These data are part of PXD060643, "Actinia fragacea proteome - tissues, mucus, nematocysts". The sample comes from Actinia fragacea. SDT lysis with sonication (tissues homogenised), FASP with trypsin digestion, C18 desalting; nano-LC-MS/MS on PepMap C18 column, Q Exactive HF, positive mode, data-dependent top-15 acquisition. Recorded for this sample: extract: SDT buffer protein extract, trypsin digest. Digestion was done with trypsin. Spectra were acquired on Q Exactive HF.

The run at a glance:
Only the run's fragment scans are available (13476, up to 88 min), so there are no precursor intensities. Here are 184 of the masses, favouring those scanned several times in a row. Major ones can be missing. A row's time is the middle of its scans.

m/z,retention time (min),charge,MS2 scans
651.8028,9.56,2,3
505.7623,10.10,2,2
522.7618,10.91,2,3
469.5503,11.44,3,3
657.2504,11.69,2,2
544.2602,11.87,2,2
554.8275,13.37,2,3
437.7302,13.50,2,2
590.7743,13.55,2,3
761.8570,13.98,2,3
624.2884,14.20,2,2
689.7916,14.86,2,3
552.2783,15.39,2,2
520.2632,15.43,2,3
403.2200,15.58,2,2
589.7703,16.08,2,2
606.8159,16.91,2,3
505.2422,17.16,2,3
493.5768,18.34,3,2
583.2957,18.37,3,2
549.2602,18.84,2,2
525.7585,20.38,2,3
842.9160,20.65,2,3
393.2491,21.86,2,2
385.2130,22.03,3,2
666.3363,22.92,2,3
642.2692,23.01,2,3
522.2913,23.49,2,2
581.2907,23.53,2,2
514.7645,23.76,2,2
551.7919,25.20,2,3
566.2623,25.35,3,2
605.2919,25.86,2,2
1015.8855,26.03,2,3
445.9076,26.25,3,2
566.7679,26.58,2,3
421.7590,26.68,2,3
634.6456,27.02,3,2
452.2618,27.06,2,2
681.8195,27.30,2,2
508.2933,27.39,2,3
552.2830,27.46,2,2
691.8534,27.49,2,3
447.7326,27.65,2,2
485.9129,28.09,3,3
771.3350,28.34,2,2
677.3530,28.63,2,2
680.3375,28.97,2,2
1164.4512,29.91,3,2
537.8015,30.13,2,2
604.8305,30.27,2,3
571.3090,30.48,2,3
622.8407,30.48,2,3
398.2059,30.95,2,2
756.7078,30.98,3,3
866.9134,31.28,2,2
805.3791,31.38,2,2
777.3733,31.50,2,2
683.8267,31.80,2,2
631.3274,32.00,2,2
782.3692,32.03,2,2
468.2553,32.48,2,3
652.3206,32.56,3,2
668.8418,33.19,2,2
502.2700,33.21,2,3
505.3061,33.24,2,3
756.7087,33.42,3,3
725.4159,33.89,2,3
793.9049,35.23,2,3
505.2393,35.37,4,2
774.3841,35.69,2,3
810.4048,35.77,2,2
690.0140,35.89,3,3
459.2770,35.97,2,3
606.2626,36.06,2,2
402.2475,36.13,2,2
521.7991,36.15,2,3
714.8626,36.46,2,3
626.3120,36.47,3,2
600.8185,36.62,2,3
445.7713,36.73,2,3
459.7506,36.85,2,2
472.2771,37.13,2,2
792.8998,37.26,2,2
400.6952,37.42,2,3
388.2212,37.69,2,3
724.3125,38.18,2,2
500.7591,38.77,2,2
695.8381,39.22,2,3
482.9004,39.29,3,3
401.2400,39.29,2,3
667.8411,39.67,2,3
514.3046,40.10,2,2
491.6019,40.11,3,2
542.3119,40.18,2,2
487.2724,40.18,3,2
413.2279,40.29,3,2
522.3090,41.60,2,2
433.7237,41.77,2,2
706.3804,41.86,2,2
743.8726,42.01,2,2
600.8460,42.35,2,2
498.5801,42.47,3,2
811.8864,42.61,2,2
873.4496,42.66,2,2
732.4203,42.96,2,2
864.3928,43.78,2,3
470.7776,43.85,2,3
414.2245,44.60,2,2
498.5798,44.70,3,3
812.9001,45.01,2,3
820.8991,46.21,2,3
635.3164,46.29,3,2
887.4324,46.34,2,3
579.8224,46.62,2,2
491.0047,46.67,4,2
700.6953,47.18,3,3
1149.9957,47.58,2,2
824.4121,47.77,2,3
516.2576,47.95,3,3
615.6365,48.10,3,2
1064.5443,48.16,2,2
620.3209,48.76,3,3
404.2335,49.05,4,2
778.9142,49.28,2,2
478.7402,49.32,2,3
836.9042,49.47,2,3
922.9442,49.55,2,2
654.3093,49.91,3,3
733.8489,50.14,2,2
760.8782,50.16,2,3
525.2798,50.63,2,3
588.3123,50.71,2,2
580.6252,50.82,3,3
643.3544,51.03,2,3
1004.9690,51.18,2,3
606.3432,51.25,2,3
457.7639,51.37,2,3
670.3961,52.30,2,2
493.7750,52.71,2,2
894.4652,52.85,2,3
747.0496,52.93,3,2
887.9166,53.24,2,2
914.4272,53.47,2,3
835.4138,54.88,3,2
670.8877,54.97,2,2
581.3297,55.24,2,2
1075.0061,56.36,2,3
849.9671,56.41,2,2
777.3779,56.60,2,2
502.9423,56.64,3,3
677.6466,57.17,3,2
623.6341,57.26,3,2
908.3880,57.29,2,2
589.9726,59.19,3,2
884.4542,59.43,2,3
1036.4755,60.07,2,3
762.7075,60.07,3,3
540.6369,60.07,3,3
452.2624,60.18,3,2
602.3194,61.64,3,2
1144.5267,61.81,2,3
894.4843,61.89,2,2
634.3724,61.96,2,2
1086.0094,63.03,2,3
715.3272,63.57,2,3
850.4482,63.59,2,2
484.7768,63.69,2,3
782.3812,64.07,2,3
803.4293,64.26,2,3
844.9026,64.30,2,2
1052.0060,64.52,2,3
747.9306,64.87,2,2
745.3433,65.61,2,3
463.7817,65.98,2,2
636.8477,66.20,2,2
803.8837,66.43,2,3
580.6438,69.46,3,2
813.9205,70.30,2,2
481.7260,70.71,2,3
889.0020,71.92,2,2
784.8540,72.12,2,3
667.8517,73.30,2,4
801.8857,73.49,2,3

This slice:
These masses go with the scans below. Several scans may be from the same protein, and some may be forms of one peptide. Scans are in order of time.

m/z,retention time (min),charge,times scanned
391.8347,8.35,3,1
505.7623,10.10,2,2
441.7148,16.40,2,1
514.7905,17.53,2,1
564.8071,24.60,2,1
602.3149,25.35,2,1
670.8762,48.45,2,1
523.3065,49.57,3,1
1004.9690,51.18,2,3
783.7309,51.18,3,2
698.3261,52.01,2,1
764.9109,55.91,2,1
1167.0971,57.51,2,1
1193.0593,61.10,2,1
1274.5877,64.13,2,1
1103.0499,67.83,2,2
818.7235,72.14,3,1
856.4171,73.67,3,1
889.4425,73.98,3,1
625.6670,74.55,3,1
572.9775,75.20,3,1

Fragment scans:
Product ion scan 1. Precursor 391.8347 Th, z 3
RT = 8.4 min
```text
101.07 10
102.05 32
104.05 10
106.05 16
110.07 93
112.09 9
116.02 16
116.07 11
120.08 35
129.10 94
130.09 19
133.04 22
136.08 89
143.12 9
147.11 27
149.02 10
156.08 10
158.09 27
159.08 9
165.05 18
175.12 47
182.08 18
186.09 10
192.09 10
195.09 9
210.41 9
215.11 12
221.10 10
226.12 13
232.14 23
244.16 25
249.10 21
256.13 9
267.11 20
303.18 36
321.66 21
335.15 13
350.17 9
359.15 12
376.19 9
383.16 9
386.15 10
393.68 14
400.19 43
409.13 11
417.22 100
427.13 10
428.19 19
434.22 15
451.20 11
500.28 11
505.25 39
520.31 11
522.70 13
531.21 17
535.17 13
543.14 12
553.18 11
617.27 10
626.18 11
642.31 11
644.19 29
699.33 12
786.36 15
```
Suggested sequence: EHC(+57.02)C(+57.02)GLNAGR [0.99]
Peak annotations: 102.05 -> a1 | 110.07 -> imm H | 112.09 -> imm R-17 | 133.04 -> imm C(cam) | 158.09 -> y1-17 | 175.12 -> y1 | 215.11 -> y2-17 | 232.14 -> y2 | 249.10 -> b2-18 | 267.11 -> b2 | 303.18 -> y3 | 386.15 -> precursor-17^3+ | 400.19 -> y4-17 | 409.13 -> b3-18 | 417.22 -> y4 | 427.13 -> b3 | 626.18 -> b5-18 | 644.19 -> b5

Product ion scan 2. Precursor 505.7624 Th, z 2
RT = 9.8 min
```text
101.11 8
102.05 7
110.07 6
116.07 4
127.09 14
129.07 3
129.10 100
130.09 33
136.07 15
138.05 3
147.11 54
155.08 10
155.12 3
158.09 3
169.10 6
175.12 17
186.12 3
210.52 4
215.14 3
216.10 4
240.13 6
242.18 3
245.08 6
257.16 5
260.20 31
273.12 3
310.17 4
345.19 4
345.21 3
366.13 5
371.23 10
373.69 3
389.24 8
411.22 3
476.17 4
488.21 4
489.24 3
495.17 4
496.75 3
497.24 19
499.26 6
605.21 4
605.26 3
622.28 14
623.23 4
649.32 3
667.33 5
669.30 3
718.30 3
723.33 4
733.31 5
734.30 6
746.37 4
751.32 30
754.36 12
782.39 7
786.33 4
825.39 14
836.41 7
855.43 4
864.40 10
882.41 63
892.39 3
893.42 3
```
Suggested sequence: KGASYDEIK [0.99]
Peak annotations: 101.11 -> a1 | 102.05 -> imm E | 129.07 -> int. GA | 129.10 -> y1-18 | 130.09 -> y1-17 | 136.07 -> imm Y | 147.11 -> y1 | 169.10 -> b2-17 | 186.12 -> b2 | 216.10 -> int. GAS | 240.13 -> b3-17 | 242.18 -> y2-18 | 245.08 -> int. DE | 257.16 -> b3 | 260.20 -> y2 | 366.13 -> int. SYD | 371.23 -> y3-18 | 389.24 -> y3 | 489.24 -> b5-18 | 495.17 -> int. SYDE | 496.75 -> precursor-18^2+ | 497.24 -> precursor-17^2+ | 622.28 -> b6 | 649.32 -> y5-18 | 667.33 -> y5 | 723.33 -> a7 | 733.31 -> b7-18 | 734.30 -> b7-17 | 751.32 -> b7 | 754.36 -> y6 | 825.39 -> y7 | 836.41 -> a8 | 864.40 -> b8 | 882.41 -> y8

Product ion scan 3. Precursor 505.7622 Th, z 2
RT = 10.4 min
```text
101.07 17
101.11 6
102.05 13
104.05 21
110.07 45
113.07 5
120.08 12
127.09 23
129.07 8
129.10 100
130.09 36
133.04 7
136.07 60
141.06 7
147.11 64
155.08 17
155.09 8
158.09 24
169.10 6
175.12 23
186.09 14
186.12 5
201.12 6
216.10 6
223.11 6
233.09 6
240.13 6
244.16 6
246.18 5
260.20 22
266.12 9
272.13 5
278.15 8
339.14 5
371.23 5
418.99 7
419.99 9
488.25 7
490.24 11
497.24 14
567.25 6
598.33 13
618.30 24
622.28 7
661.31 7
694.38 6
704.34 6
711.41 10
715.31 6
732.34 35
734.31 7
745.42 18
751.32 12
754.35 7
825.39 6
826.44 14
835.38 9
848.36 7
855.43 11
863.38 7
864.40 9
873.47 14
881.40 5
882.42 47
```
Same precursor as scan 2. The peaks in common include that scan's b6, b7, b8, y1, y2, y6, y7 and y8.
Suggested sequence: KGASYDEIK [0.99]
Peak annotations: 101.11 -> a1 | 102.05 -> imm E | 129.10 -> y1-18 | 130.09 -> y1-17 | 136.07 -> imm Y | 147.11 -> y1 | 169.10 -> b2-17 | 186.12 -> b2 | 216.10 -> int. GAS | 240.13 -> b3-17 | 260.20 -> y2 | 371.23 -> y3-18 | 497.24 -> precursor-17^2+ | 622.28 -> b6 | 751.32 -> b7 | 754.35 -> y6 | 825.39 -> y7 | 864.40 -> b8 | 882.42 -> y8

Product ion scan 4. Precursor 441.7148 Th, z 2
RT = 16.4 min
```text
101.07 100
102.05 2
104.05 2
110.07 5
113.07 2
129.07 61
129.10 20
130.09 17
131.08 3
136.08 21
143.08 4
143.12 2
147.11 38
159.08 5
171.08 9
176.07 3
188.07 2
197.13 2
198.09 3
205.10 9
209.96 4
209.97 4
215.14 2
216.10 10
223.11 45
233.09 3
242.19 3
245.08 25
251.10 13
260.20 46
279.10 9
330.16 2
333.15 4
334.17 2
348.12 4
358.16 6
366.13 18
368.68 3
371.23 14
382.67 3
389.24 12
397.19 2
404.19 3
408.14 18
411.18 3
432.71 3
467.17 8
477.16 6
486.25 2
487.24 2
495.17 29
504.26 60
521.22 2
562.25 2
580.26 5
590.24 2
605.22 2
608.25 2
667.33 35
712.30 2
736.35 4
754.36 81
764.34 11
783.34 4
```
Relative to scan 3, this peptide measures about 128.09 Da lighter. Recurring here: that scan's y1, y2 and y6.
Suggested sequence: GASYDEIK [0.99]
Peak annotations: 101.07 -> a2 | 102.05 -> imm E | 129.07 -> b2 | 129.10 -> y1-18 | 130.09 -> y1-17 | 131.08 -> int. AS-28 | 136.08 -> imm Y | 147.11 -> y1 | 159.08 -> int. AS | 198.09 -> b3-18 | 216.10 -> b3 | 223.11 -> int. SY-28 | 233.09 -> int. SY-18 | 242.19 -> y2-18 | 245.08 -> int. DE | 251.10 -> int. SY | 260.20 -> y2 | 279.10 -> int. YD | 334.17 -> y5^2+ | 348.12 -> int. SYD-18 | 358.16 -> int. DEI | 366.13 -> int. SYD | 368.68 -> y6-18^2+ | 371.23 -> y3-18 | 389.24 -> y3 | 404.19 -> y7-18^2+ | 408.14 -> int. YDE | 432.71 -> precursor-18^2+ | 486.25 -> y4-18 | 487.24 -> y4-17 | 495.17 -> int. SYDE | 504.26 -> y4 | 521.22 -> int. YDEI | 605.22 -> b6-18 | 667.33 -> y5 | 736.35 -> y6-18 | 754.36 -> y6

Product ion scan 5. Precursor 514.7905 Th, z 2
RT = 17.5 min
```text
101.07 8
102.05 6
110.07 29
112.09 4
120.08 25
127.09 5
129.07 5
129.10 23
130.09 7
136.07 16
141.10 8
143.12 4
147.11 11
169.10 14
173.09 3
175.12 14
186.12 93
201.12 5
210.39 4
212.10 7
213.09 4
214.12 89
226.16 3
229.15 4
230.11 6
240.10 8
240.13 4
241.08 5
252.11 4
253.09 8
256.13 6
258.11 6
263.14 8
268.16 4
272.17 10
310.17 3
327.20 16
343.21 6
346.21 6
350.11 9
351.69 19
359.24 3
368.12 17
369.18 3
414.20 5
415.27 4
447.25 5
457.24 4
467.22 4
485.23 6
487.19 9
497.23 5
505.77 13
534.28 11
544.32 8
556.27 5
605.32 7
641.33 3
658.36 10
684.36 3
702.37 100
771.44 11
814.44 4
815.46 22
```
Suggested sequence: NVIPASTGAAK [0.99]
Peak annotations: 101.07 -> int. GA-28 | 129.07 -> int. GA | 129.10 -> y1-18 | 130.09 -> y1-17 | 141.10 -> int. PA-28 | 147.11 -> y1 | 169.10 -> int. PA | 186.12 -> a2 | 201.12 -> y2-17 | 212.10 -> int. TGA-18 | 214.12 -> b2 | 230.11 -> int. TGA | 256.13 -> int. PAS | 310.17 -> b3-17 | 327.20 -> b3 | 346.21 -> y4 | 351.69 -> y8^2+ | 414.20 -> int. PASTG | 447.25 -> y5 | 485.23 -> int. PASTGA | 534.28 -> y6 | 605.32 -> y7 | 684.36 -> y8-18 | 702.37 -> y8 | 815.46 -> y9

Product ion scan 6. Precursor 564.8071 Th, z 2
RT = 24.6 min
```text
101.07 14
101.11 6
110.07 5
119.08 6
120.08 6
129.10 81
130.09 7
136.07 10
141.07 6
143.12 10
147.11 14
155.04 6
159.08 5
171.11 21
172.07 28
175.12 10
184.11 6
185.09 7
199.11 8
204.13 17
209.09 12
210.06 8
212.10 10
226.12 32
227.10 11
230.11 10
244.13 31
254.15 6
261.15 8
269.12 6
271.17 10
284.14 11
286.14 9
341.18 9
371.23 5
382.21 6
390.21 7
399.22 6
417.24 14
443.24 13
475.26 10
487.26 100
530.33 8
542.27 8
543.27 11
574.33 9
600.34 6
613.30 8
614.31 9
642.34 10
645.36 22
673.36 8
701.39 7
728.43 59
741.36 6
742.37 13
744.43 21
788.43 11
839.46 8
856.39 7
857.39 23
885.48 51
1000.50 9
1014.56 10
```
Suggested sequence: KDPSTIPWGK [0.99]
Peak annotations: 101.11 -> a1 | 129.10 -> y1-18 | 130.09 -> y1-17 | 147.11 -> y1 | 204.13 -> y2 | 226.12 -> b2-18 | 227.10 -> b2-17 | 244.13 -> b2 | 286.14 -> int. PST | 341.18 -> b3 | 390.21 -> y3 | 399.22 -> int. PSTI | 443.24 -> y8^2+ | 487.26 -> y4 | 600.34 -> y5 | 642.34 -> b6 | 701.39 -> y6 | 788.43 -> y7 | 885.48 -> y8 | 1000.50 -> y9

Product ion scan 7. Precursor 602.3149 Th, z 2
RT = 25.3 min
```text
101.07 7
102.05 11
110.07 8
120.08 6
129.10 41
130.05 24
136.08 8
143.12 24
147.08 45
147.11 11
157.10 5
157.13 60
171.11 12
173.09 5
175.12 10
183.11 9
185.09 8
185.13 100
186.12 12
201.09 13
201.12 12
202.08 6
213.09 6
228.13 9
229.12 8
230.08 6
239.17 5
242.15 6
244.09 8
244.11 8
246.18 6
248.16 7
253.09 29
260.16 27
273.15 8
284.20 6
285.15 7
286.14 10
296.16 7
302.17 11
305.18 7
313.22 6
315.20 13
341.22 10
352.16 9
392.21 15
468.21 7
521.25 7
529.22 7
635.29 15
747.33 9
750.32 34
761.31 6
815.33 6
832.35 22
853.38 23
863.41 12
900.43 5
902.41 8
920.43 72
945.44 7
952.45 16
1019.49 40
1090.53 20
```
Suggested sequence: IAVGIDNESGKT [0.99]
Peak annotations: 102.05 -> y1-18 | 129.10 -> int. VG-28 | 143.12 -> int. AV-28 | 157.10 -> int. VG | 157.13 -> a2 | 171.11 -> int. AV | 185.13 -> b2 | 186.12 -> int. GK | 201.12 -> int. ID-28 | 202.08 -> int. DN-28 | 228.13 -> int. AVG | 229.12 -> int. ID | 230.08 -> int. DN | 244.09 -> int. NE | 248.16 -> y2 | 273.15 -> int. SGK | 284.20 -> b3 | 286.14 -> int. GID | 305.18 -> y3 | 313.22 -> a4 | 341.22 -> b4 | 392.21 -> y4 | 521.25 -> y5 | 635.29 -> y6 | 750.32 -> y7 | 863.41 -> y8 | 902.41 -> y9-18 | 920.43 -> y9 | 1019.49 -> y10 | 1090.53 -> y11

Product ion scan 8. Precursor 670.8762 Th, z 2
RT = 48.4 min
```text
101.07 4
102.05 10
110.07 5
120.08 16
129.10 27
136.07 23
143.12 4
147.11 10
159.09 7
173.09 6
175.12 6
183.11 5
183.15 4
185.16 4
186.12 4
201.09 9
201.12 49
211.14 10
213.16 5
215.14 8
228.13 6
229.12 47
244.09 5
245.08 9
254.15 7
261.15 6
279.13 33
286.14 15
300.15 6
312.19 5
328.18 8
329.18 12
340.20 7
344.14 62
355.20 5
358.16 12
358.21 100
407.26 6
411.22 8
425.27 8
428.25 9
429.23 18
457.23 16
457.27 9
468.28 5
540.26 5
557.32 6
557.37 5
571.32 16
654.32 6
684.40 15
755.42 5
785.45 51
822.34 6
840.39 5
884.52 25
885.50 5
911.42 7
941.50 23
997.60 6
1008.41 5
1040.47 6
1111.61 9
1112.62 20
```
Suggested sequence: VEDLVTINVPGGK [0.99]
Peak annotations: 102.05 -> imm E | 129.10 -> y1-18 | 147.11 -> y1 | 185.16 -> int. LV-28 | 186.12 -> y2-18 | 201.12 -> a2 | 213.16 -> int. LV | 215.14 -> int. TI | 228.13 -> int. IN | 229.12 -> b2 | 245.08 -> int. ED | 254.15 -> int. VPG | 261.15 -> y3 | 328.18 -> int. DLV | 329.18 -> int. TIN | 340.20 -> y4-18 | 344.14 -> b3 | 358.16 -> int. EDL | 358.21 -> y4 | 428.25 -> int. VTIN | 429.23 -> a4 | 457.23 -> b4 | 457.27 -> y5 | 571.32 -> y6 | 684.40 -> y7 | 785.45 -> y8 | 884.52 -> y9 | 997.60 -> y10 | 1112.62 -> y11
Probably mixed in: VEGLGPDDVAIVR/2 at m/z 670.36, with 175.12 -> y1 | 286.14 -> b3 | 557.37 -> y5 | 941.50 -> y9 | 1111.61 -> y11

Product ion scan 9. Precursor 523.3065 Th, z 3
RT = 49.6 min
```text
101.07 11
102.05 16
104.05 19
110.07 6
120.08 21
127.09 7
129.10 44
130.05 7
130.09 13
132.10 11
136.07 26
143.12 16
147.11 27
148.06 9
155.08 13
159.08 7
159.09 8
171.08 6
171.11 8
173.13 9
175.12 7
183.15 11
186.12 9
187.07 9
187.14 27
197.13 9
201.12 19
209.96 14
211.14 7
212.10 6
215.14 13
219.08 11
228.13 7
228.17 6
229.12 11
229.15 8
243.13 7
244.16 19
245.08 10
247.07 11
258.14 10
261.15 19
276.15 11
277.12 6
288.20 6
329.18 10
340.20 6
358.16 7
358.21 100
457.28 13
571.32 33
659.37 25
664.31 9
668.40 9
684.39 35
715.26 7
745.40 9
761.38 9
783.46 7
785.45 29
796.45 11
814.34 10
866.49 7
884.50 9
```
Against scan 8, this peptide measures about 227.16 Da heavier. Shared peaks include that scan's y1, y3, y4, y5 and y8. Shifted by that mass: that scan's b4 to 684.39 (b6 here).
Suggested sequence: VKVEDLVTINVPGGK [0.99]
Peak annotations: 102.05 -> imm E | 129.10 -> y1-18 | 130.09 -> y1-17 | 147.11 -> y1 | 186.12 -> y2-18 | 211.14 -> b2-17 | 212.10 -> int. PGG | 228.17 -> b2 | 261.15 -> y3 | 329.18 -> int. TIN | 340.20 -> y4-18 | 358.16 -> int. EDL | 358.21 -> y4 | 457.28 -> y5 | 684.39 -> b6 | 783.46 -> b7 | 785.45 -> y8 | 866.49 -> b8-18 | 884.50 -> b8

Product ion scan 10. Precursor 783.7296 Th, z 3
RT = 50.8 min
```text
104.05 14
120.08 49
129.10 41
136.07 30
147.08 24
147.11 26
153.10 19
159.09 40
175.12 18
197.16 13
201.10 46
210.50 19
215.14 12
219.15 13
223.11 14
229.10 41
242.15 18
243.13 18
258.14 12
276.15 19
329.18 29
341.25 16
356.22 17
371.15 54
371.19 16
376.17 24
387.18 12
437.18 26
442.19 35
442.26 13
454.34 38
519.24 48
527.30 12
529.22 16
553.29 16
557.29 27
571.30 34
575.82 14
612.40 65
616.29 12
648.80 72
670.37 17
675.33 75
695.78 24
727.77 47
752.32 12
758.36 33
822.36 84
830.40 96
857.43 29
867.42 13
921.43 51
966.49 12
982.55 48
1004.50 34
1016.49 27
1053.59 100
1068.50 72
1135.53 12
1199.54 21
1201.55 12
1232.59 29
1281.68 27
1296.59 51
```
Suggested sequence: KVIISAPSADAPMFVM(+15.99)GVNEEK [0.99]
Peak annotations: 104.05 -> imm M | 120.08 -> imm F | 129.10 -> y1-18 | 147.11 -> y1 | 201.10 -> int. PM-28 | 229.10 -> int. PM | 258.14 -> y2-18 | 276.15 -> y2 | 341.25 -> b3 | 371.15 -> int. PSAD | 376.17 -> int. PMF | 387.18 -> y3-18 | 442.19 -> int. PSADA | 454.34 -> b4 | 519.24 -> y4 | 527.30 -> b11^2+ | 575.82 -> b12^2+ | 612.40 -> b6 | 648.80 -> y11^2+ | 675.33 -> y6 | 758.36 -> y7-64 | 822.36 -> y7 | 857.43 -> b17-18^2+ | 921.43 -> y8 | 982.55 -> b10 | 1004.50 -> y9-64 | 1053.59 -> b11 | 1068.50 -> y9 | 1135.53 -> y10-64 | 1199.54 -> y10 | 1232.59 -> y11-64 | 1281.68 -> b13 | 1296.59 -> y11

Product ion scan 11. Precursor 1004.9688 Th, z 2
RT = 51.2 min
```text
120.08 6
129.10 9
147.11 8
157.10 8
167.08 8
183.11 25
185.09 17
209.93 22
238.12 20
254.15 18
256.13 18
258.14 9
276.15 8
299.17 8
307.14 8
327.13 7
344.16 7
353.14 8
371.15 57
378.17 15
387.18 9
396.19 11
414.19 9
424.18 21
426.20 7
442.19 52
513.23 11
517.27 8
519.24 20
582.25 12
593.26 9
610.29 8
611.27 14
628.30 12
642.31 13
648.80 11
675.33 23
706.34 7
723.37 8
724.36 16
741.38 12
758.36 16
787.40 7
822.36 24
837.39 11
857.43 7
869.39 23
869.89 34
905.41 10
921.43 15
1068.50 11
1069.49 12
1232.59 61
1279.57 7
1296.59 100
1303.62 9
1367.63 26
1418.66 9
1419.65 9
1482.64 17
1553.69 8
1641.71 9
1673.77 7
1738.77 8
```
Against scan 10, this peptide measures about 340.24 Da lighter. The peaks in common include scan 10's y2, y4, y6, y7, y8, y9, y11 and y11^2+. Shifted by that mass: that scan's b10 to 642.31 (b7 here).
Suggested sequence: ISAPSADAPMFVM(+15.99)GVNEEK [0.99]
Peak annotations: 120.08 -> imm F | 129.10 -> y1-18 | 147.11 -> y1 | 183.11 -> b2-18 | 238.12 -> int. SAP-18 | 254.15 -> b3-18 | 256.13 -> int. SAP | 258.14 -> y2-18 | 276.15 -> y2 | 371.15 -> int. PSAD | 387.18 -> y3-18 | 442.19 -> int. PSADA | 519.24 -> y4 | 642.31 -> b7 | 648.80 -> y11^2+ | 675.33 -> y6 | 758.36 -> y7-64 | 822.36 -> y7 | 837.39 -> y16-64^2+ | 857.43 -> y8-64 | 869.39 -> y16^2+ | 869.89 -> y16^2+ isotope | 921.43 -> y8 | 1068.50 -> y9 | 1069.49 -> y9 isotope | 1232.59 -> y11-64 | 1279.57 -> y11-17 | 1296.59 -> y11 | 1303.62 -> y12-64 | 1367.63 -> y12 | 1482.64 -> y13 | 1553.69 -> y14 | 1673.77 -> y16-64

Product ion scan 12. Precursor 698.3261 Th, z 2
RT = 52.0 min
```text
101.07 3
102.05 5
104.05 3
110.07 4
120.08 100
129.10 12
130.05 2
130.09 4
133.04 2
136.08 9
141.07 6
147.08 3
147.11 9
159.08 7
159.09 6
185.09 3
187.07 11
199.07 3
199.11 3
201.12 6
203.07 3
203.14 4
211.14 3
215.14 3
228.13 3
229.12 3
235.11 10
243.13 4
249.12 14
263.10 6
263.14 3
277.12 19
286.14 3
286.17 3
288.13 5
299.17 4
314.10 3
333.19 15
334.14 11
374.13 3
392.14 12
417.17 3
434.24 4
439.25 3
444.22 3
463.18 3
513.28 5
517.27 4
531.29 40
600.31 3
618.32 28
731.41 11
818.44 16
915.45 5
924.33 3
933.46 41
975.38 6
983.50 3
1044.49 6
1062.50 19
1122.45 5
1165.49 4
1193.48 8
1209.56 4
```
Suggested sequence: ADFEDSLSPTWK [0.99]
Peak annotations: 102.05 -> imm E | 120.08 -> imm F | 129.10 -> y1-18 | 130.09 -> y1-17 | 147.11 -> y1 | 159.08 -> a2 | 159.09 -> imm W | 185.09 -> int. SP | 187.07 -> b2 | 199.11 -> int. PT | 201.12 -> int. SL | 203.07 -> int. DS | 235.11 -> int. DF-28 | 249.12 -> int. FE-28 | 263.10 -> int. DF | 277.12 -> int. FE | 286.14 -> int. SPT | 288.13 -> int. TW | 333.19 -> y2 | 334.14 -> b3 | 374.13 -> int. DFE-18 | 392.14 -> int. DFE | 434.24 -> y3 | 463.18 -> b4 | 513.28 -> y4-18 | 531.29 -> y4 | 600.31 -> y5-18 | 618.32 -> y5 | 731.41 -> y6 | 818.44 -> y7 | 915.45 -> y8-18 | 933.46 -> y8 | 1044.49 -> y9-18 | 1062.50 -> y9 | 1209.56 -> y10

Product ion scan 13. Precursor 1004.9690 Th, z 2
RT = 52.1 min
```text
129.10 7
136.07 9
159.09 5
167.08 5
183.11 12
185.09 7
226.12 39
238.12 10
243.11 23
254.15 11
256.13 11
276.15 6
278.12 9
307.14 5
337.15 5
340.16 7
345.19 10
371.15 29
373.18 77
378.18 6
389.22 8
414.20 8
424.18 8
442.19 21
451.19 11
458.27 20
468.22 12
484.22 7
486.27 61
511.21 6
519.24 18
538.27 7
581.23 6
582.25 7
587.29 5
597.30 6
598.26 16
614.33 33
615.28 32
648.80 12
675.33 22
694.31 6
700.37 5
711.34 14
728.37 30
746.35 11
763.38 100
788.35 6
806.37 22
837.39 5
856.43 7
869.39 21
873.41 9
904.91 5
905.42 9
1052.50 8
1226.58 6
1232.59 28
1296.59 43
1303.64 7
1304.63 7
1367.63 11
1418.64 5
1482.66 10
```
Same precursor as scan 11. A modification may sit on another residue here, which would move the fragments between the two sites. Recurring here: scan 11's y2, y4, y6, y11, y11^2+, y12, y13 and y16^2+.
Suggested sequence: ISAPSADAPM(+15.99)FVMGVNEEK [0.90]; alternatively ISAPSADAP(+15.99)MFVMGVNEEK [0.10]
Peak annotations (first sequence): 129.10 -> y1-18 | 183.11 -> b2-18 | 238.12 -> int. SAP-18 | 254.15 -> b3-18 | 256.13 -> int. SAP | 276.15 -> y2 | 371.15 -> int. PSAD | 442.19 -> int. PSADA | 519.24 -> y4 | 648.80 -> y11^2+ | 675.33 -> y6 | 788.35 -> y7-18 | 806.37 -> y7 | 837.39 -> y16-64^2+ | 869.39 -> y16^2+ | 904.91 -> y17^2+ | 1052.50 -> y9 | 1232.59 -> y11-64 | 1296.59 -> y11 | 1303.64 -> y12-64 | 1304.63 -> y12-64 isotope | 1367.63 -> y12 | 1482.66 -> y13

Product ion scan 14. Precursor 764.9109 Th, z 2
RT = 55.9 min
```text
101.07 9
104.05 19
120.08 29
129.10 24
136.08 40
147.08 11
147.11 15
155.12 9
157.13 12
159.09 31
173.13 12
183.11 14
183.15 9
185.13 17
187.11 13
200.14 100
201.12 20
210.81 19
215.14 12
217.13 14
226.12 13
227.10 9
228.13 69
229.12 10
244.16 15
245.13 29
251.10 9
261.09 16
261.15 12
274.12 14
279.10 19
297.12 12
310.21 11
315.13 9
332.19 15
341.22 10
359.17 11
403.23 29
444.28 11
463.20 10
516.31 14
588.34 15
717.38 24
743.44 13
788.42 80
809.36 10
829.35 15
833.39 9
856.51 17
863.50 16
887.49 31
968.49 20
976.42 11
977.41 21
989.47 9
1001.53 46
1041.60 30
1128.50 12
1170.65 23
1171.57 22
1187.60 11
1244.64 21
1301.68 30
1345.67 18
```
Suggested sequence: NIMEGQLNLLAANK [0.99]
Peak annotations: 101.07 -> imm Q | 104.05 -> imm M | 129.10 -> y1-18 | 147.11 -> y1 | 200.14 -> a2 | 228.13 -> b2 | 261.15 -> y2 | 297.12 -> int. EGQ-18 | 315.13 -> int. EGQ | 332.19 -> y3 | 341.22 -> int. LNL | 359.17 -> b3 | 403.23 -> y4 | 516.31 -> y5 | 743.44 -> y7 | 856.51 -> y8 | 1041.60 -> y10 | 1170.65 -> y11 | 1301.68 -> y12

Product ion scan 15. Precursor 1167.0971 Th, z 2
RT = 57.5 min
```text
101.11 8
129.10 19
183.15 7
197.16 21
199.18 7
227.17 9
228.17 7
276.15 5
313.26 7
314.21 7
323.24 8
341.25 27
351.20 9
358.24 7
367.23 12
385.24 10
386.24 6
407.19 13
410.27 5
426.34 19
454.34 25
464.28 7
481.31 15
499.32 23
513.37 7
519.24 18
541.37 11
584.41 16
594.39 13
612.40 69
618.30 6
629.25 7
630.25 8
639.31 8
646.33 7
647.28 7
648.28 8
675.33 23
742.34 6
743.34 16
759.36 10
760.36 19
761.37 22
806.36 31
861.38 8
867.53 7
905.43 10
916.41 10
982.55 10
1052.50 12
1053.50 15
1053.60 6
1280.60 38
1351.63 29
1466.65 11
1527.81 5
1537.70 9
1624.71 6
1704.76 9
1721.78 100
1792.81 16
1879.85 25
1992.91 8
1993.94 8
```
Against scan 10, the neutral mass is about 15.99 Da lighter. Shared peaks include that scan's b3, b4, b6, b10, y2, y4 and y6. Shifted by that mass: that scan's y7 to 806.36, y8 to 905.43, y9 to 1052.50, y11 to 1280.60.
Suggested sequence: KVIISAPSADAPMFVMGVNEEK [0.99]
Peak annotations: 101.11 -> a1 | 129.10 -> y1-18 | 199.18 -> int. II-28 | 227.17 -> int. II | 228.17 -> b2 | 276.15 -> y2 | 313.26 -> a3 | 314.21 -> int. IIS | 323.24 -> b3-18 | 341.25 -> b3 | 385.24 -> int. IISA | 426.34 -> a4 | 454.34 -> b4 | 513.37 -> a5 | 519.24 -> y4 | 541.37 -> b5 | 584.41 -> a6 | 594.39 -> b6-18 | 612.40 -> b6 | 618.30 -> y5 | 675.33 -> y6 | 806.36 -> y7 | 861.38 -> y16^2+ | 867.53 -> b9 | 905.43 -> y8 | 982.55 -> b10 | 1052.50 -> y9 | 1053.50 -> y20^2+ | 1280.60 -> y11 | 1351.63 -> y12 | 1466.65 -> y13 | 1527.81 -> b15 | 1537.70 -> y14 | 1624.71 -> y15 | 1704.76 -> y16-17 | 1721.78 -> y16 | 1792.81 -> y17 | 1879.85 -> y18 | 1992.91 -> y19

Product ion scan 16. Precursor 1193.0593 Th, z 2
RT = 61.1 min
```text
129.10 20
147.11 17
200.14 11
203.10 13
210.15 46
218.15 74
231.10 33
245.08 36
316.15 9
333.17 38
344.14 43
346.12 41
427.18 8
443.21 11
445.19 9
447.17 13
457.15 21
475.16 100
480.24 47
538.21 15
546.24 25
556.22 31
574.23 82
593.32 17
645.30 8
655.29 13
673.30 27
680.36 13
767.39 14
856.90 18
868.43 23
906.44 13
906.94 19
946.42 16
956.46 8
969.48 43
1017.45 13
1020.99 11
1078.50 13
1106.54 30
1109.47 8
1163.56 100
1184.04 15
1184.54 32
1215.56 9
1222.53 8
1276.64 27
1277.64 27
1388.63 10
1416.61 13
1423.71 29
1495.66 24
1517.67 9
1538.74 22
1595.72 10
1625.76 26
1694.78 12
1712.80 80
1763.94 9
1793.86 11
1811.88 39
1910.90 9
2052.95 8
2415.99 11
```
Suggested sequence: TEDEVVSSDFIGHTTSSIFDAK [0.99]
Peak annotations: 129.10 -> y1-18 | 147.11 -> y1 | 200.14 -> y2-18 | 203.10 -> a2 | 218.15 -> y2 | 231.10 -> b2 | 245.08 -> int. ED | 316.15 -> y3-17 | 333.17 -> y3 | 344.14 -> int. DEV | 346.12 -> b3 | 443.21 -> int. DEVV | 447.17 -> a4 | 457.15 -> b4-18 | 475.16 -> b4 | 480.24 -> y4 | 546.24 -> a5 | 556.22 -> b5-18 | 574.23 -> b5 | 593.32 -> y5 | 645.30 -> a6 | 655.29 -> b6-18 | 673.30 -> b6 | 680.36 -> y6 | 767.39 -> y7 | 856.90 -> y16^2+ | 868.43 -> y8 | 906.44 -> y17^2+ | 906.94 -> y17^2+ isotope | 969.48 -> y9 | 1106.54 -> y10 | 1163.56 -> y11 | 1184.04 -> precursor-18^2+ | 1184.54 -> precursor-17^2+ | 1222.53 -> b11 | 1276.64 -> y12 | 1277.64 -> y12 isotope | 1388.63 -> a13 | 1416.61 -> b13 | 1423.71 -> y13 | 1517.67 -> b14 | 1538.74 -> y14 | 1625.76 -> y15 | 1694.78 -> y16-18 | 1712.80 -> y16 | 1793.86 -> y17-18 | 1811.88 -> y17

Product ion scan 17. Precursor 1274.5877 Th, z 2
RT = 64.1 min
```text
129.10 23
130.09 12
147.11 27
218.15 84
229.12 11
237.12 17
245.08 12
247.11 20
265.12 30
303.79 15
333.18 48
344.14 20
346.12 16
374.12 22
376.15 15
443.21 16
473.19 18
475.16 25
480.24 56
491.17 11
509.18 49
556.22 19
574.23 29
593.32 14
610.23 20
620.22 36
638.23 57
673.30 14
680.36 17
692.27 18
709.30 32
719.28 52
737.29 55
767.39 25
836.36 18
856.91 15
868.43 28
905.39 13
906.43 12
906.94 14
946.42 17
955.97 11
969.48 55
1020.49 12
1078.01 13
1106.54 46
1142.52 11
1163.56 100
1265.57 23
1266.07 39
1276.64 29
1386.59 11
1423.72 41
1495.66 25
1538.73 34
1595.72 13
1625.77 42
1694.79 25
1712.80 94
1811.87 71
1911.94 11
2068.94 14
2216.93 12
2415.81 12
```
Relative to scan 16, this peptide measures about 163.06 Da heavier. Shared peaks include scan 16's y12, y13, y14, y15, y16, y16^2+, y17 and y17^2+. Moved by the same mass: that scan's b3 to 509.18 (b4 here), b4 to 638.23 (b5 here), b5 to 737.29 (b6 here), b6 to 836.36 (b7 here).
Suggested sequence: YTEDEVVSSDFIGHTTSSIFDAK [0.99]
Peak annotations: 129.10 -> y1-18 | 130.09 -> y1-17 | 147.11 -> y1 | 218.15 -> y2 | 229.12 -> int. EV | 237.12 -> a2 | 245.08 -> int. ED | 247.11 -> b2-18 | 265.12 -> b2 | 333.18 -> y3 | 344.14 -> int. DEV | 346.12 -> int. TED | 374.12 -> int. EDE | 376.15 -> b3-18 | 443.21 -> int. DEVV | 473.19 -> int. EDEV | 475.16 -> int. TEDE | 480.24 -> y4 | 491.17 -> b4-18 | 509.18 -> b4 | 593.32 -> y5 | 610.23 -> a5 | 620.22 -> b5-18 | 638.23 -> b5 | 680.36 -> y6 | 709.30 -> a6 | 719.28 -> b6-18 | 737.29 -> b6 | 767.39 -> y7 | 836.36 -> b7 | 856.91 -> y16^2+ | 868.43 -> y8 | 905.39 -> b8-18 | 906.43 -> y17^2+ | 906.94 -> y17^2+ isotope | 955.97 -> y18^2+ | 969.48 -> y9 | 1020.49 -> y19^2+ | 1078.01 -> y20^2+ | 1106.54 -> y10 | 1142.52 -> y21^2+ | 1163.56 -> y11 | 1265.57 -> precursor-18^2+ | 1266.07 -> precursor-17^2+ | 1276.64 -> y12 | 1423.72 -> y13 | 1538.73 -> y14 | 1625.77 -> y15 | 1694.79 -> y16-18 | 1712.80 -> y16 | 1811.87 -> y17 | 2068.94 -> b19

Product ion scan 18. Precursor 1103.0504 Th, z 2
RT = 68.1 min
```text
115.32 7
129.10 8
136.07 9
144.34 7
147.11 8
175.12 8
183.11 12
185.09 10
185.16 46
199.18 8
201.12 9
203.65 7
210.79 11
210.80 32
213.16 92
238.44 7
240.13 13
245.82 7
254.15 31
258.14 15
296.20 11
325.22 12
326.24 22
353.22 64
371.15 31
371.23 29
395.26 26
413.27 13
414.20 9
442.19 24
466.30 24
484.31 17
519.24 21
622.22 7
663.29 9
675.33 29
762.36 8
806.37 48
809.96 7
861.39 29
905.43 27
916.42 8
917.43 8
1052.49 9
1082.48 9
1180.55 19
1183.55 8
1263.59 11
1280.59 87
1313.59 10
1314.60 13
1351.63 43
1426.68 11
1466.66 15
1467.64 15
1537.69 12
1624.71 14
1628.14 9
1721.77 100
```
Compared with scan 15, the neutral mass is about 128.09 Da lighter. Recurring here: that scan's y9, y11, y12, y13, y14, y15, y16 and y16^2+. Shifted by that mass: scan 15's b3 to 213.16 (b2 here), b4 to 326.24 (b3 here), b5 to 413.27 (b4 here), b6 to 484.31 (b5 here).
Suggested sequence: VIISAPSADAPMFVMGVNEEK [0.99]
Peak annotations: 129.10 -> y1-18 | 147.11 -> y1 | 183.11 -> int. IS-18 | 185.09 -> int. PS | 185.16 -> a2 | 201.12 -> int. IS | 213.16 -> b2 | 258.14 -> y2-18 | 326.24 -> b3 | 371.15 -> int. PSAD | 395.26 -> b4-18 | 413.27 -> b4 | 442.19 -> int. PSADA | 466.30 -> b5-18 | 484.31 -> b5 | 519.24 -> y4 | 675.33 -> y6 | 806.37 -> y7 | 861.39 -> y16^2+ | 905.43 -> y8 | 1052.49 -> y9 | 1183.55 -> y10 | 1280.59 -> y11 | 1351.63 -> y12 | 1466.66 -> y13 | 1537.69 -> y14 | 1624.71 -> y15 | 1721.77 -> y16

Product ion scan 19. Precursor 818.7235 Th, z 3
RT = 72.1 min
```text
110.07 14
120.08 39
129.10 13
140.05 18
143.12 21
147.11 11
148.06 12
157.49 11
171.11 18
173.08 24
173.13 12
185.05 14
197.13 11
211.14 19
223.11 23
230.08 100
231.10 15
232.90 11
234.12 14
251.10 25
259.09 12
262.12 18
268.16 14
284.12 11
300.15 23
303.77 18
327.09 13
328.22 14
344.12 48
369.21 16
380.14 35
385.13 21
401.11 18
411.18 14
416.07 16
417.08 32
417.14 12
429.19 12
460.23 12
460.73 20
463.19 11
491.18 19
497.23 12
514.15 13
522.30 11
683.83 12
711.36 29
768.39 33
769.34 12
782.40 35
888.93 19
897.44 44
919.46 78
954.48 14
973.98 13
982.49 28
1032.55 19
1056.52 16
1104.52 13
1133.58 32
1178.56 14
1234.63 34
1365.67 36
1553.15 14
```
Suggested sequence: NDNFGIEEGLMTTIHAYTATQK [0.99]
Peak annotations: 110.07 -> imm H | 120.08 -> imm F | 129.10 -> y1-18 | 143.12 -> int. GI-28 | 147.11 -> y1 | 171.11 -> int. GI | 230.08 -> b2 | 231.10 -> int. EE-28 | 234.12 -> int. NF-28 | 259.09 -> int. EE | 262.12 -> int. NF | 300.15 -> int. GIE | 327.09 -> b3-17 | 344.12 -> b3 | 429.19 -> int. GIEE | 460.23 -> y8^2+ | 463.19 -> a4 | 491.18 -> b4 | 711.36 -> y6 | 768.39 -> y14^2+ | 782.40 -> y7 | 888.93 -> y16-17^2+ | 897.44 -> y16^2+ | 919.46 -> y8 | 973.98 -> y18-17^2+ | 982.49 -> y18^2+ | 1032.55 -> y9 | 1104.52 -> y20-17^2+ | 1133.58 -> y10 | 1234.63 -> y11 | 1365.67 -> y12

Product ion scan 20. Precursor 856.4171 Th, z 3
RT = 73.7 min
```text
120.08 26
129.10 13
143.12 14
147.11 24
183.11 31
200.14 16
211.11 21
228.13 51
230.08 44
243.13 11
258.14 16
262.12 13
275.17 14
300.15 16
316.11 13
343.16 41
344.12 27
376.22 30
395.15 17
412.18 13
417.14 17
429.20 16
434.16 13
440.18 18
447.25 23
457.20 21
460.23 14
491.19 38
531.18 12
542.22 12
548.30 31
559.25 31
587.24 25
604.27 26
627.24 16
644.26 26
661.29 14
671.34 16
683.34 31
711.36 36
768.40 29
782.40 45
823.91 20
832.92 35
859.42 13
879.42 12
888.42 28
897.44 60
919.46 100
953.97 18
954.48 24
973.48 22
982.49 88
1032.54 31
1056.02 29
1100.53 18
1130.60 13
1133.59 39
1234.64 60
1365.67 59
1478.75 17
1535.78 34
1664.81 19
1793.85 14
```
Compared with scan 19, the neutral mass is about 113.08 Da heavier. The peaks in common include scan 19's y8^2+, y9, y10, y11, y12, y14^2+, y16^2+ and y18^2+. Moved by the same mass: scan 19's b2 to 343.16 (b3 here), b3 to 457.20 (b4 here), b4 to 604.27 (b5 here).
Suggested sequence: INDNFGIEEGLMTTIHAYTATQK [0.99]
Peak annotations: 120.08 -> imm F | 129.10 -> y1-18 | 147.11 -> y1 | 200.14 -> a2 | 211.11 -> b2-17 | 228.13 -> b2 | 230.08 -> int. ND | 243.13 -> int. IE | 258.14 -> y2-17 | 262.12 -> int. NF | 275.17 -> y2 | 300.15 -> int. GIE | 316.11 -> int. EEG | 343.16 -> b3 | 344.12 -> int. NDN | 376.22 -> y3 | 434.16 -> int. DNFG | 440.18 -> b4-17 | 447.25 -> y4 | 457.20 -> b4 | 460.23 -> y8^2+ | 491.19 -> int. NDNF | 548.30 -> y5 | 587.24 -> b5-17 | 604.27 -> b5 | 644.26 -> b6-17 | 661.29 -> b6 | 683.34 -> y12^2+ | 711.36 -> y6 | 768.40 -> y14^2+ | 782.40 -> y7 | 823.91 -> y15-18^2+ | 832.92 -> y15^2+ | 888.42 -> y16-18^2+ | 897.44 -> y16^2+ | 919.46 -> y8 | 953.97 -> y17^2+ | 954.48 -> y17^2+ isotope | 973.48 -> y18-18^2+ | 982.49 -> y18^2+ | 1032.54 -> y9 | 1056.02 -> y19^2+ | 1133.59 -> y10 | 1234.64 -> y11 | 1365.67 -> y12 | 1478.75 -> y13 | 1535.78 -> y14 | 1664.81 -> y15 | 1793.85 -> y16

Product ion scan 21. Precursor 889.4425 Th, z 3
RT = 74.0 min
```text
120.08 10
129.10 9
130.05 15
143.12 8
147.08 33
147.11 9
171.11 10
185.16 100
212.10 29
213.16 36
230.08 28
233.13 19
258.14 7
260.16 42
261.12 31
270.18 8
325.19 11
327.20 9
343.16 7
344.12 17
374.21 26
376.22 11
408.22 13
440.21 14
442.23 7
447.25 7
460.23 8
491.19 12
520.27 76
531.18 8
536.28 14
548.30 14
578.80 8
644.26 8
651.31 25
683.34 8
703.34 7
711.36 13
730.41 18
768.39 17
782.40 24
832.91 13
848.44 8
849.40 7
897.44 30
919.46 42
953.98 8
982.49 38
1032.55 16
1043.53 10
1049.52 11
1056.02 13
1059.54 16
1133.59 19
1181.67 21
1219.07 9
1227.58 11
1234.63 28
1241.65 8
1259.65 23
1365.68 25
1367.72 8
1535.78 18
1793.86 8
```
Against scan 20, the neutral mass is about 99.08 Da heavier. The peaks in common include that scan's y14, y14^2+, y15^2+, y16, y16^2+, y17^2+, y18^2+ and y19^2+. Shifted by that mass: scan 20's b2 to 327.20 (b3 here), b3 to 442.23 (b4 here), b5 to 703.34 (b6 here).
Suggested sequence: VINDNFGIEEGLMTTIHAYTATQK [0.99]
Peak annotations: 120.08 -> imm F | 129.10 -> y1-18 | 143.12 -> int. GI-28 | 147.11 -> y1 | 171.11 -> int. GI | 185.16 -> a2 | 213.16 -> b2 | 230.08 -> int. ND | 258.14 -> y2-17 | 327.20 -> b3 | 343.16 -> int. IND | 344.12 -> int. NDN | 376.22 -> y3 | 442.23 -> b4 | 447.25 -> y4 | 460.23 -> y8^2+ | 491.19 -> int. NDNF | 548.30 -> y5 | 683.34 -> y12^2+ | 703.34 -> b6 | 711.36 -> y6 | 768.39 -> y14^2+ | 782.40 -> y7 | 832.91 -> y15^2+ | 897.44 -> y16^2+ | 919.46 -> y8 | 953.98 -> y17^2+ | 982.49 -> y18^2+ | 1032.55 -> y9 | 1056.02 -> y19^2+ | 1133.59 -> y10 | 1219.07 -> y22-17^2+ | 1227.58 -> y22^2+ | 1234.63 -> y11 | 1365.68 -> y12 | 1535.78 -> y14 | 1793.86 -> y16

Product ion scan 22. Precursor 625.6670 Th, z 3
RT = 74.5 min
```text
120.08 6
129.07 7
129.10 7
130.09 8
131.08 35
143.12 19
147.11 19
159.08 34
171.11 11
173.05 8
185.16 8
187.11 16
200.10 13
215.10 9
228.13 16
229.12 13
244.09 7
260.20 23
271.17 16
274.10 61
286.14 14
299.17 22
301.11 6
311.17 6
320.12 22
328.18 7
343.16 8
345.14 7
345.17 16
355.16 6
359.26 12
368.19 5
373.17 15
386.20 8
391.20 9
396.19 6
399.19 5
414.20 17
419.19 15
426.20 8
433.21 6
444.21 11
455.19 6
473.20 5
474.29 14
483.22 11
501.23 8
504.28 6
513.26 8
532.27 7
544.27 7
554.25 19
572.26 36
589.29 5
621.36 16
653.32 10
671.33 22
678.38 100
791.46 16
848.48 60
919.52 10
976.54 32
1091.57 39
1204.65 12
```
Suggested sequence: SADVAGAVIDGAGLGFDVLK [0.99]
Peak annotations: 120.08 -> imm F | 129.07 -> int. AG | 129.10 -> y1-18 | 130.09 -> y1-17 | 131.08 -> a2 | 143.12 -> int. VA-28 | 147.11 -> y1 | 159.08 -> b2 | 171.11 -> int. VA | 173.05 -> int. DG | 187.11 -> int. DV-28 | 200.10 -> int. AGA | 215.10 -> int. DV | 228.13 -> int. VAG | 229.12 -> int. ID | 244.09 -> int. DGA | 260.20 -> y2 | 274.10 -> b3 | 286.14 -> int. ADV | 299.17 -> int. VAGA | 301.11 -> int. DGAG | 320.12 -> int. GFD | 328.18 -> int. VID | 343.16 -> int. DVAG | 345.17 -> a4 | 355.16 -> b4-18 | 359.26 -> y3 | 373.17 -> b4 | 419.19 -> int. GFDV | 426.20 -> b5-18 | 433.21 -> int. LGFD | 444.21 -> b5 | 474.29 -> y4 | 483.22 -> b6-18 | 501.23 -> b6 | 544.27 -> a7 | 554.25 -> b7-18 | 572.26 -> b7 | 621.36 -> y5 | 653.32 -> b8-18 | 671.33 -> b8 | 678.38 -> y6 | 791.46 -> y7 | 848.48 -> y8 | 919.52 -> y9 | 976.54 -> y10 | 1091.57 -> y11 | 1204.65 -> y12

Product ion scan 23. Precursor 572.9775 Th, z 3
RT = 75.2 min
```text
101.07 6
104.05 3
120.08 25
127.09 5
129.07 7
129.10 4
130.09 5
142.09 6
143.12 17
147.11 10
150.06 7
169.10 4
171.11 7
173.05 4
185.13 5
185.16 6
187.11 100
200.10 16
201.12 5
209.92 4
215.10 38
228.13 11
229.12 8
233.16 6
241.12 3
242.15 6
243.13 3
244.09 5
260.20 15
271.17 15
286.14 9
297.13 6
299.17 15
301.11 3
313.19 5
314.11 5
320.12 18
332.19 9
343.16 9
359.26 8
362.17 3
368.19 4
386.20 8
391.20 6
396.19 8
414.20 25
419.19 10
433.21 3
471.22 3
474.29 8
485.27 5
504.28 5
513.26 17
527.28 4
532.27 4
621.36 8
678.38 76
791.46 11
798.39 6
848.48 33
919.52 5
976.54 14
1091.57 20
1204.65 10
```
Relative to scan 22, this peptide measures about 158.07 Da lighter. The peaks in common include that scan's y5, y6, y7, y8, y9, y10, y11 and y12. Moved by the same mass: that scan's b4 to 215.10 (b2 here), b5 to 286.14 (b3 here), b6 to 343.16 (b4 here), b7 to 414.20 (b5 here), b8 to 513.26 (b6 here).
Suggested sequence: DVAGAVIDGAGLGFDVLK [0.99]
Peak annotations: 101.07 -> int. AG-28 | 120.08 -> imm F | 129.07 -> int. AG | 129.10 -> y1-18 | 130.09 -> y1-17 | 143.12 -> int. VA-28 | 147.11 -> y1 | 171.11 -> int. VA | 173.05 -> int. DG | 187.11 -> a2 | 200.10 -> int. AGA | 201.12 -> int. ID-28 | 215.10 -> b2 | 228.13 -> int. VAG | 229.12 -> int. ID | 242.15 -> int. AGL | 244.09 -> int. DGA | 260.20 -> y2 | 286.14 -> b3 | 299.17 -> int. VAGA | 301.11 -> int. DGAG | 320.12 -> int. GFD | 343.16 -> b4 | 359.26 -> y3 | 362.17 -> int. FDV | 386.20 -> a5 | 396.19 -> b5-18 | 414.20 -> b5 | 419.19 -> int. GFDV | 433.21 -> int. LGFD | 474.29 -> y4 | 485.27 -> a6 | 513.26 -> b6 | 621.36 -> y5 | 678.38 -> y6 | 791.46 -> y7 | 798.39 -> b9 | 848.48 -> y8 | 919.52 -> y9 | 976.54 -> y10 | 1091.57 -> y11 | 1204.65 -> y12

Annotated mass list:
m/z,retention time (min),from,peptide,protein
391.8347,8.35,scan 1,EHC(+57.02)C(+57.02)GLNAGR,Malate synthase (A0A6P8J861)
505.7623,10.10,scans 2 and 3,KGASYDEIK,Glyceraldehyde-3-phosphate dehydrogenase (A0A6P8I9T7)
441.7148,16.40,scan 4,GASYDEIK,Glyceraldehyde-3-phosphate dehydrogenase (A0A6P8I9T7)
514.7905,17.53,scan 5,NVIPASTGAAK,Glyceraldehyde-3-phosphate dehydrogenase (A0A6P8I9T7)
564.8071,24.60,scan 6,KDPSTIPWGK,Glyceraldehyde-3-phosphate dehydrogenase (A0A6P8I9T7)
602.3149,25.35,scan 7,IAVGIDNESGKT,DELTA-actitoxin-Afr1a (B9W5G6)
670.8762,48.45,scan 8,VEDLVTINVPGGK,Malate synthase (A0A6P8J861)
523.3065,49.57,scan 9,VKVEDLVTINVPGGK,Malate synthase (A0A6P8J861)
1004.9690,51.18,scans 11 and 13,ISAPSADAPMFVM(+15.99)GVNEEK,Glyceraldehyde-3-phosphate dehydrogenase (A0A6P8I9T7)
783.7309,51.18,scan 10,KVIISAPSADAPMFVM(+15.99)GVNEEK,Glyceraldehyde-3-phosphate dehydrogenase (A0A6P8I9T7)
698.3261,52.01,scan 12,ADFEDSLSPTWK,Malate synthase (A0A6P8J861)
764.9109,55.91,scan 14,NIMEGQLNLLAANK,Malate synthase (A0A6P8J861)
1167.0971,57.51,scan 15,KVIISAPSADAPMFVMGVNEEK,Glyceraldehyde-3-phosphate dehydrogenase (A0A6P8I9T7)
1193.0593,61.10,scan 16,TEDEVVSSDFIGHTTSSIFDAK,Glyceraldehyde-3-phosphate dehydrogenase (A0A6P8I9T7)
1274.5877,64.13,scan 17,YTEDEVVSSDFIGHTTSSIFDAK,Glyceraldehyde-3-phosphate dehydrogenase (A0A6P8I9T7)
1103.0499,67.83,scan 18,VIISAPSADAPMFVMGVNEEK,Glyceraldehyde-3-phosphate dehydrogenase (A0A6P8I9T7)
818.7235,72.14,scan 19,NDNFGIEEGLMTTIHAYTATQK,Glyceraldehyde-3-phosphate dehydrogenase (A0A6P8I9T7)
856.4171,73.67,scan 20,INDNFGIEEGLMTTIHAYTATQK,Glyceraldehyde-3-phosphate dehydrogenase (A0A6P8I9T7)
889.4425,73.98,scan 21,VINDNFGIEEGLMTTIHAYTATQK,Glyceraldehyde-3-phosphate dehydrogenase (A0A6P8I9T7)
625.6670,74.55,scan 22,SADVAGAVIDGAGLGFDVLK,DELTA-actitoxin-Afr1a (B9W5G6)
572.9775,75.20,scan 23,DVAGAVIDGAGLGFDVLK,DELTA-actitoxin-Afr1a (B9W5G6)

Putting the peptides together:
- Scans 1, 8, 9, 12 and 14: 5 peptides of Malate synthase (LOC116307235, A0A6P8J861, Actinia tenebrosa). These scans cover residues 175-200, 326-335 and 459-473 of its 593 residues.
- Scans 2, 3, 4, 5, 6, 10, 11, 13, 15, 16, 17, 18, 19, 20 and 21: 12 peptides of Glyceraldehyde-3-phosphate dehydrogenase (LOC116300146, A0A6P8I9T7, Actinia tenebrosa). These scans cover residues 79-88, 117-138, 162-185, 204-214, 250-258 and 276-298 of its 335 residues.
- Scans 7, 22 and 23: 3 peptides of DELTA-actitoxin-Afr1a (B9W5G6, Actinia fragacea). These scans cover residues 1-20 and 33-44 of its 179 residues.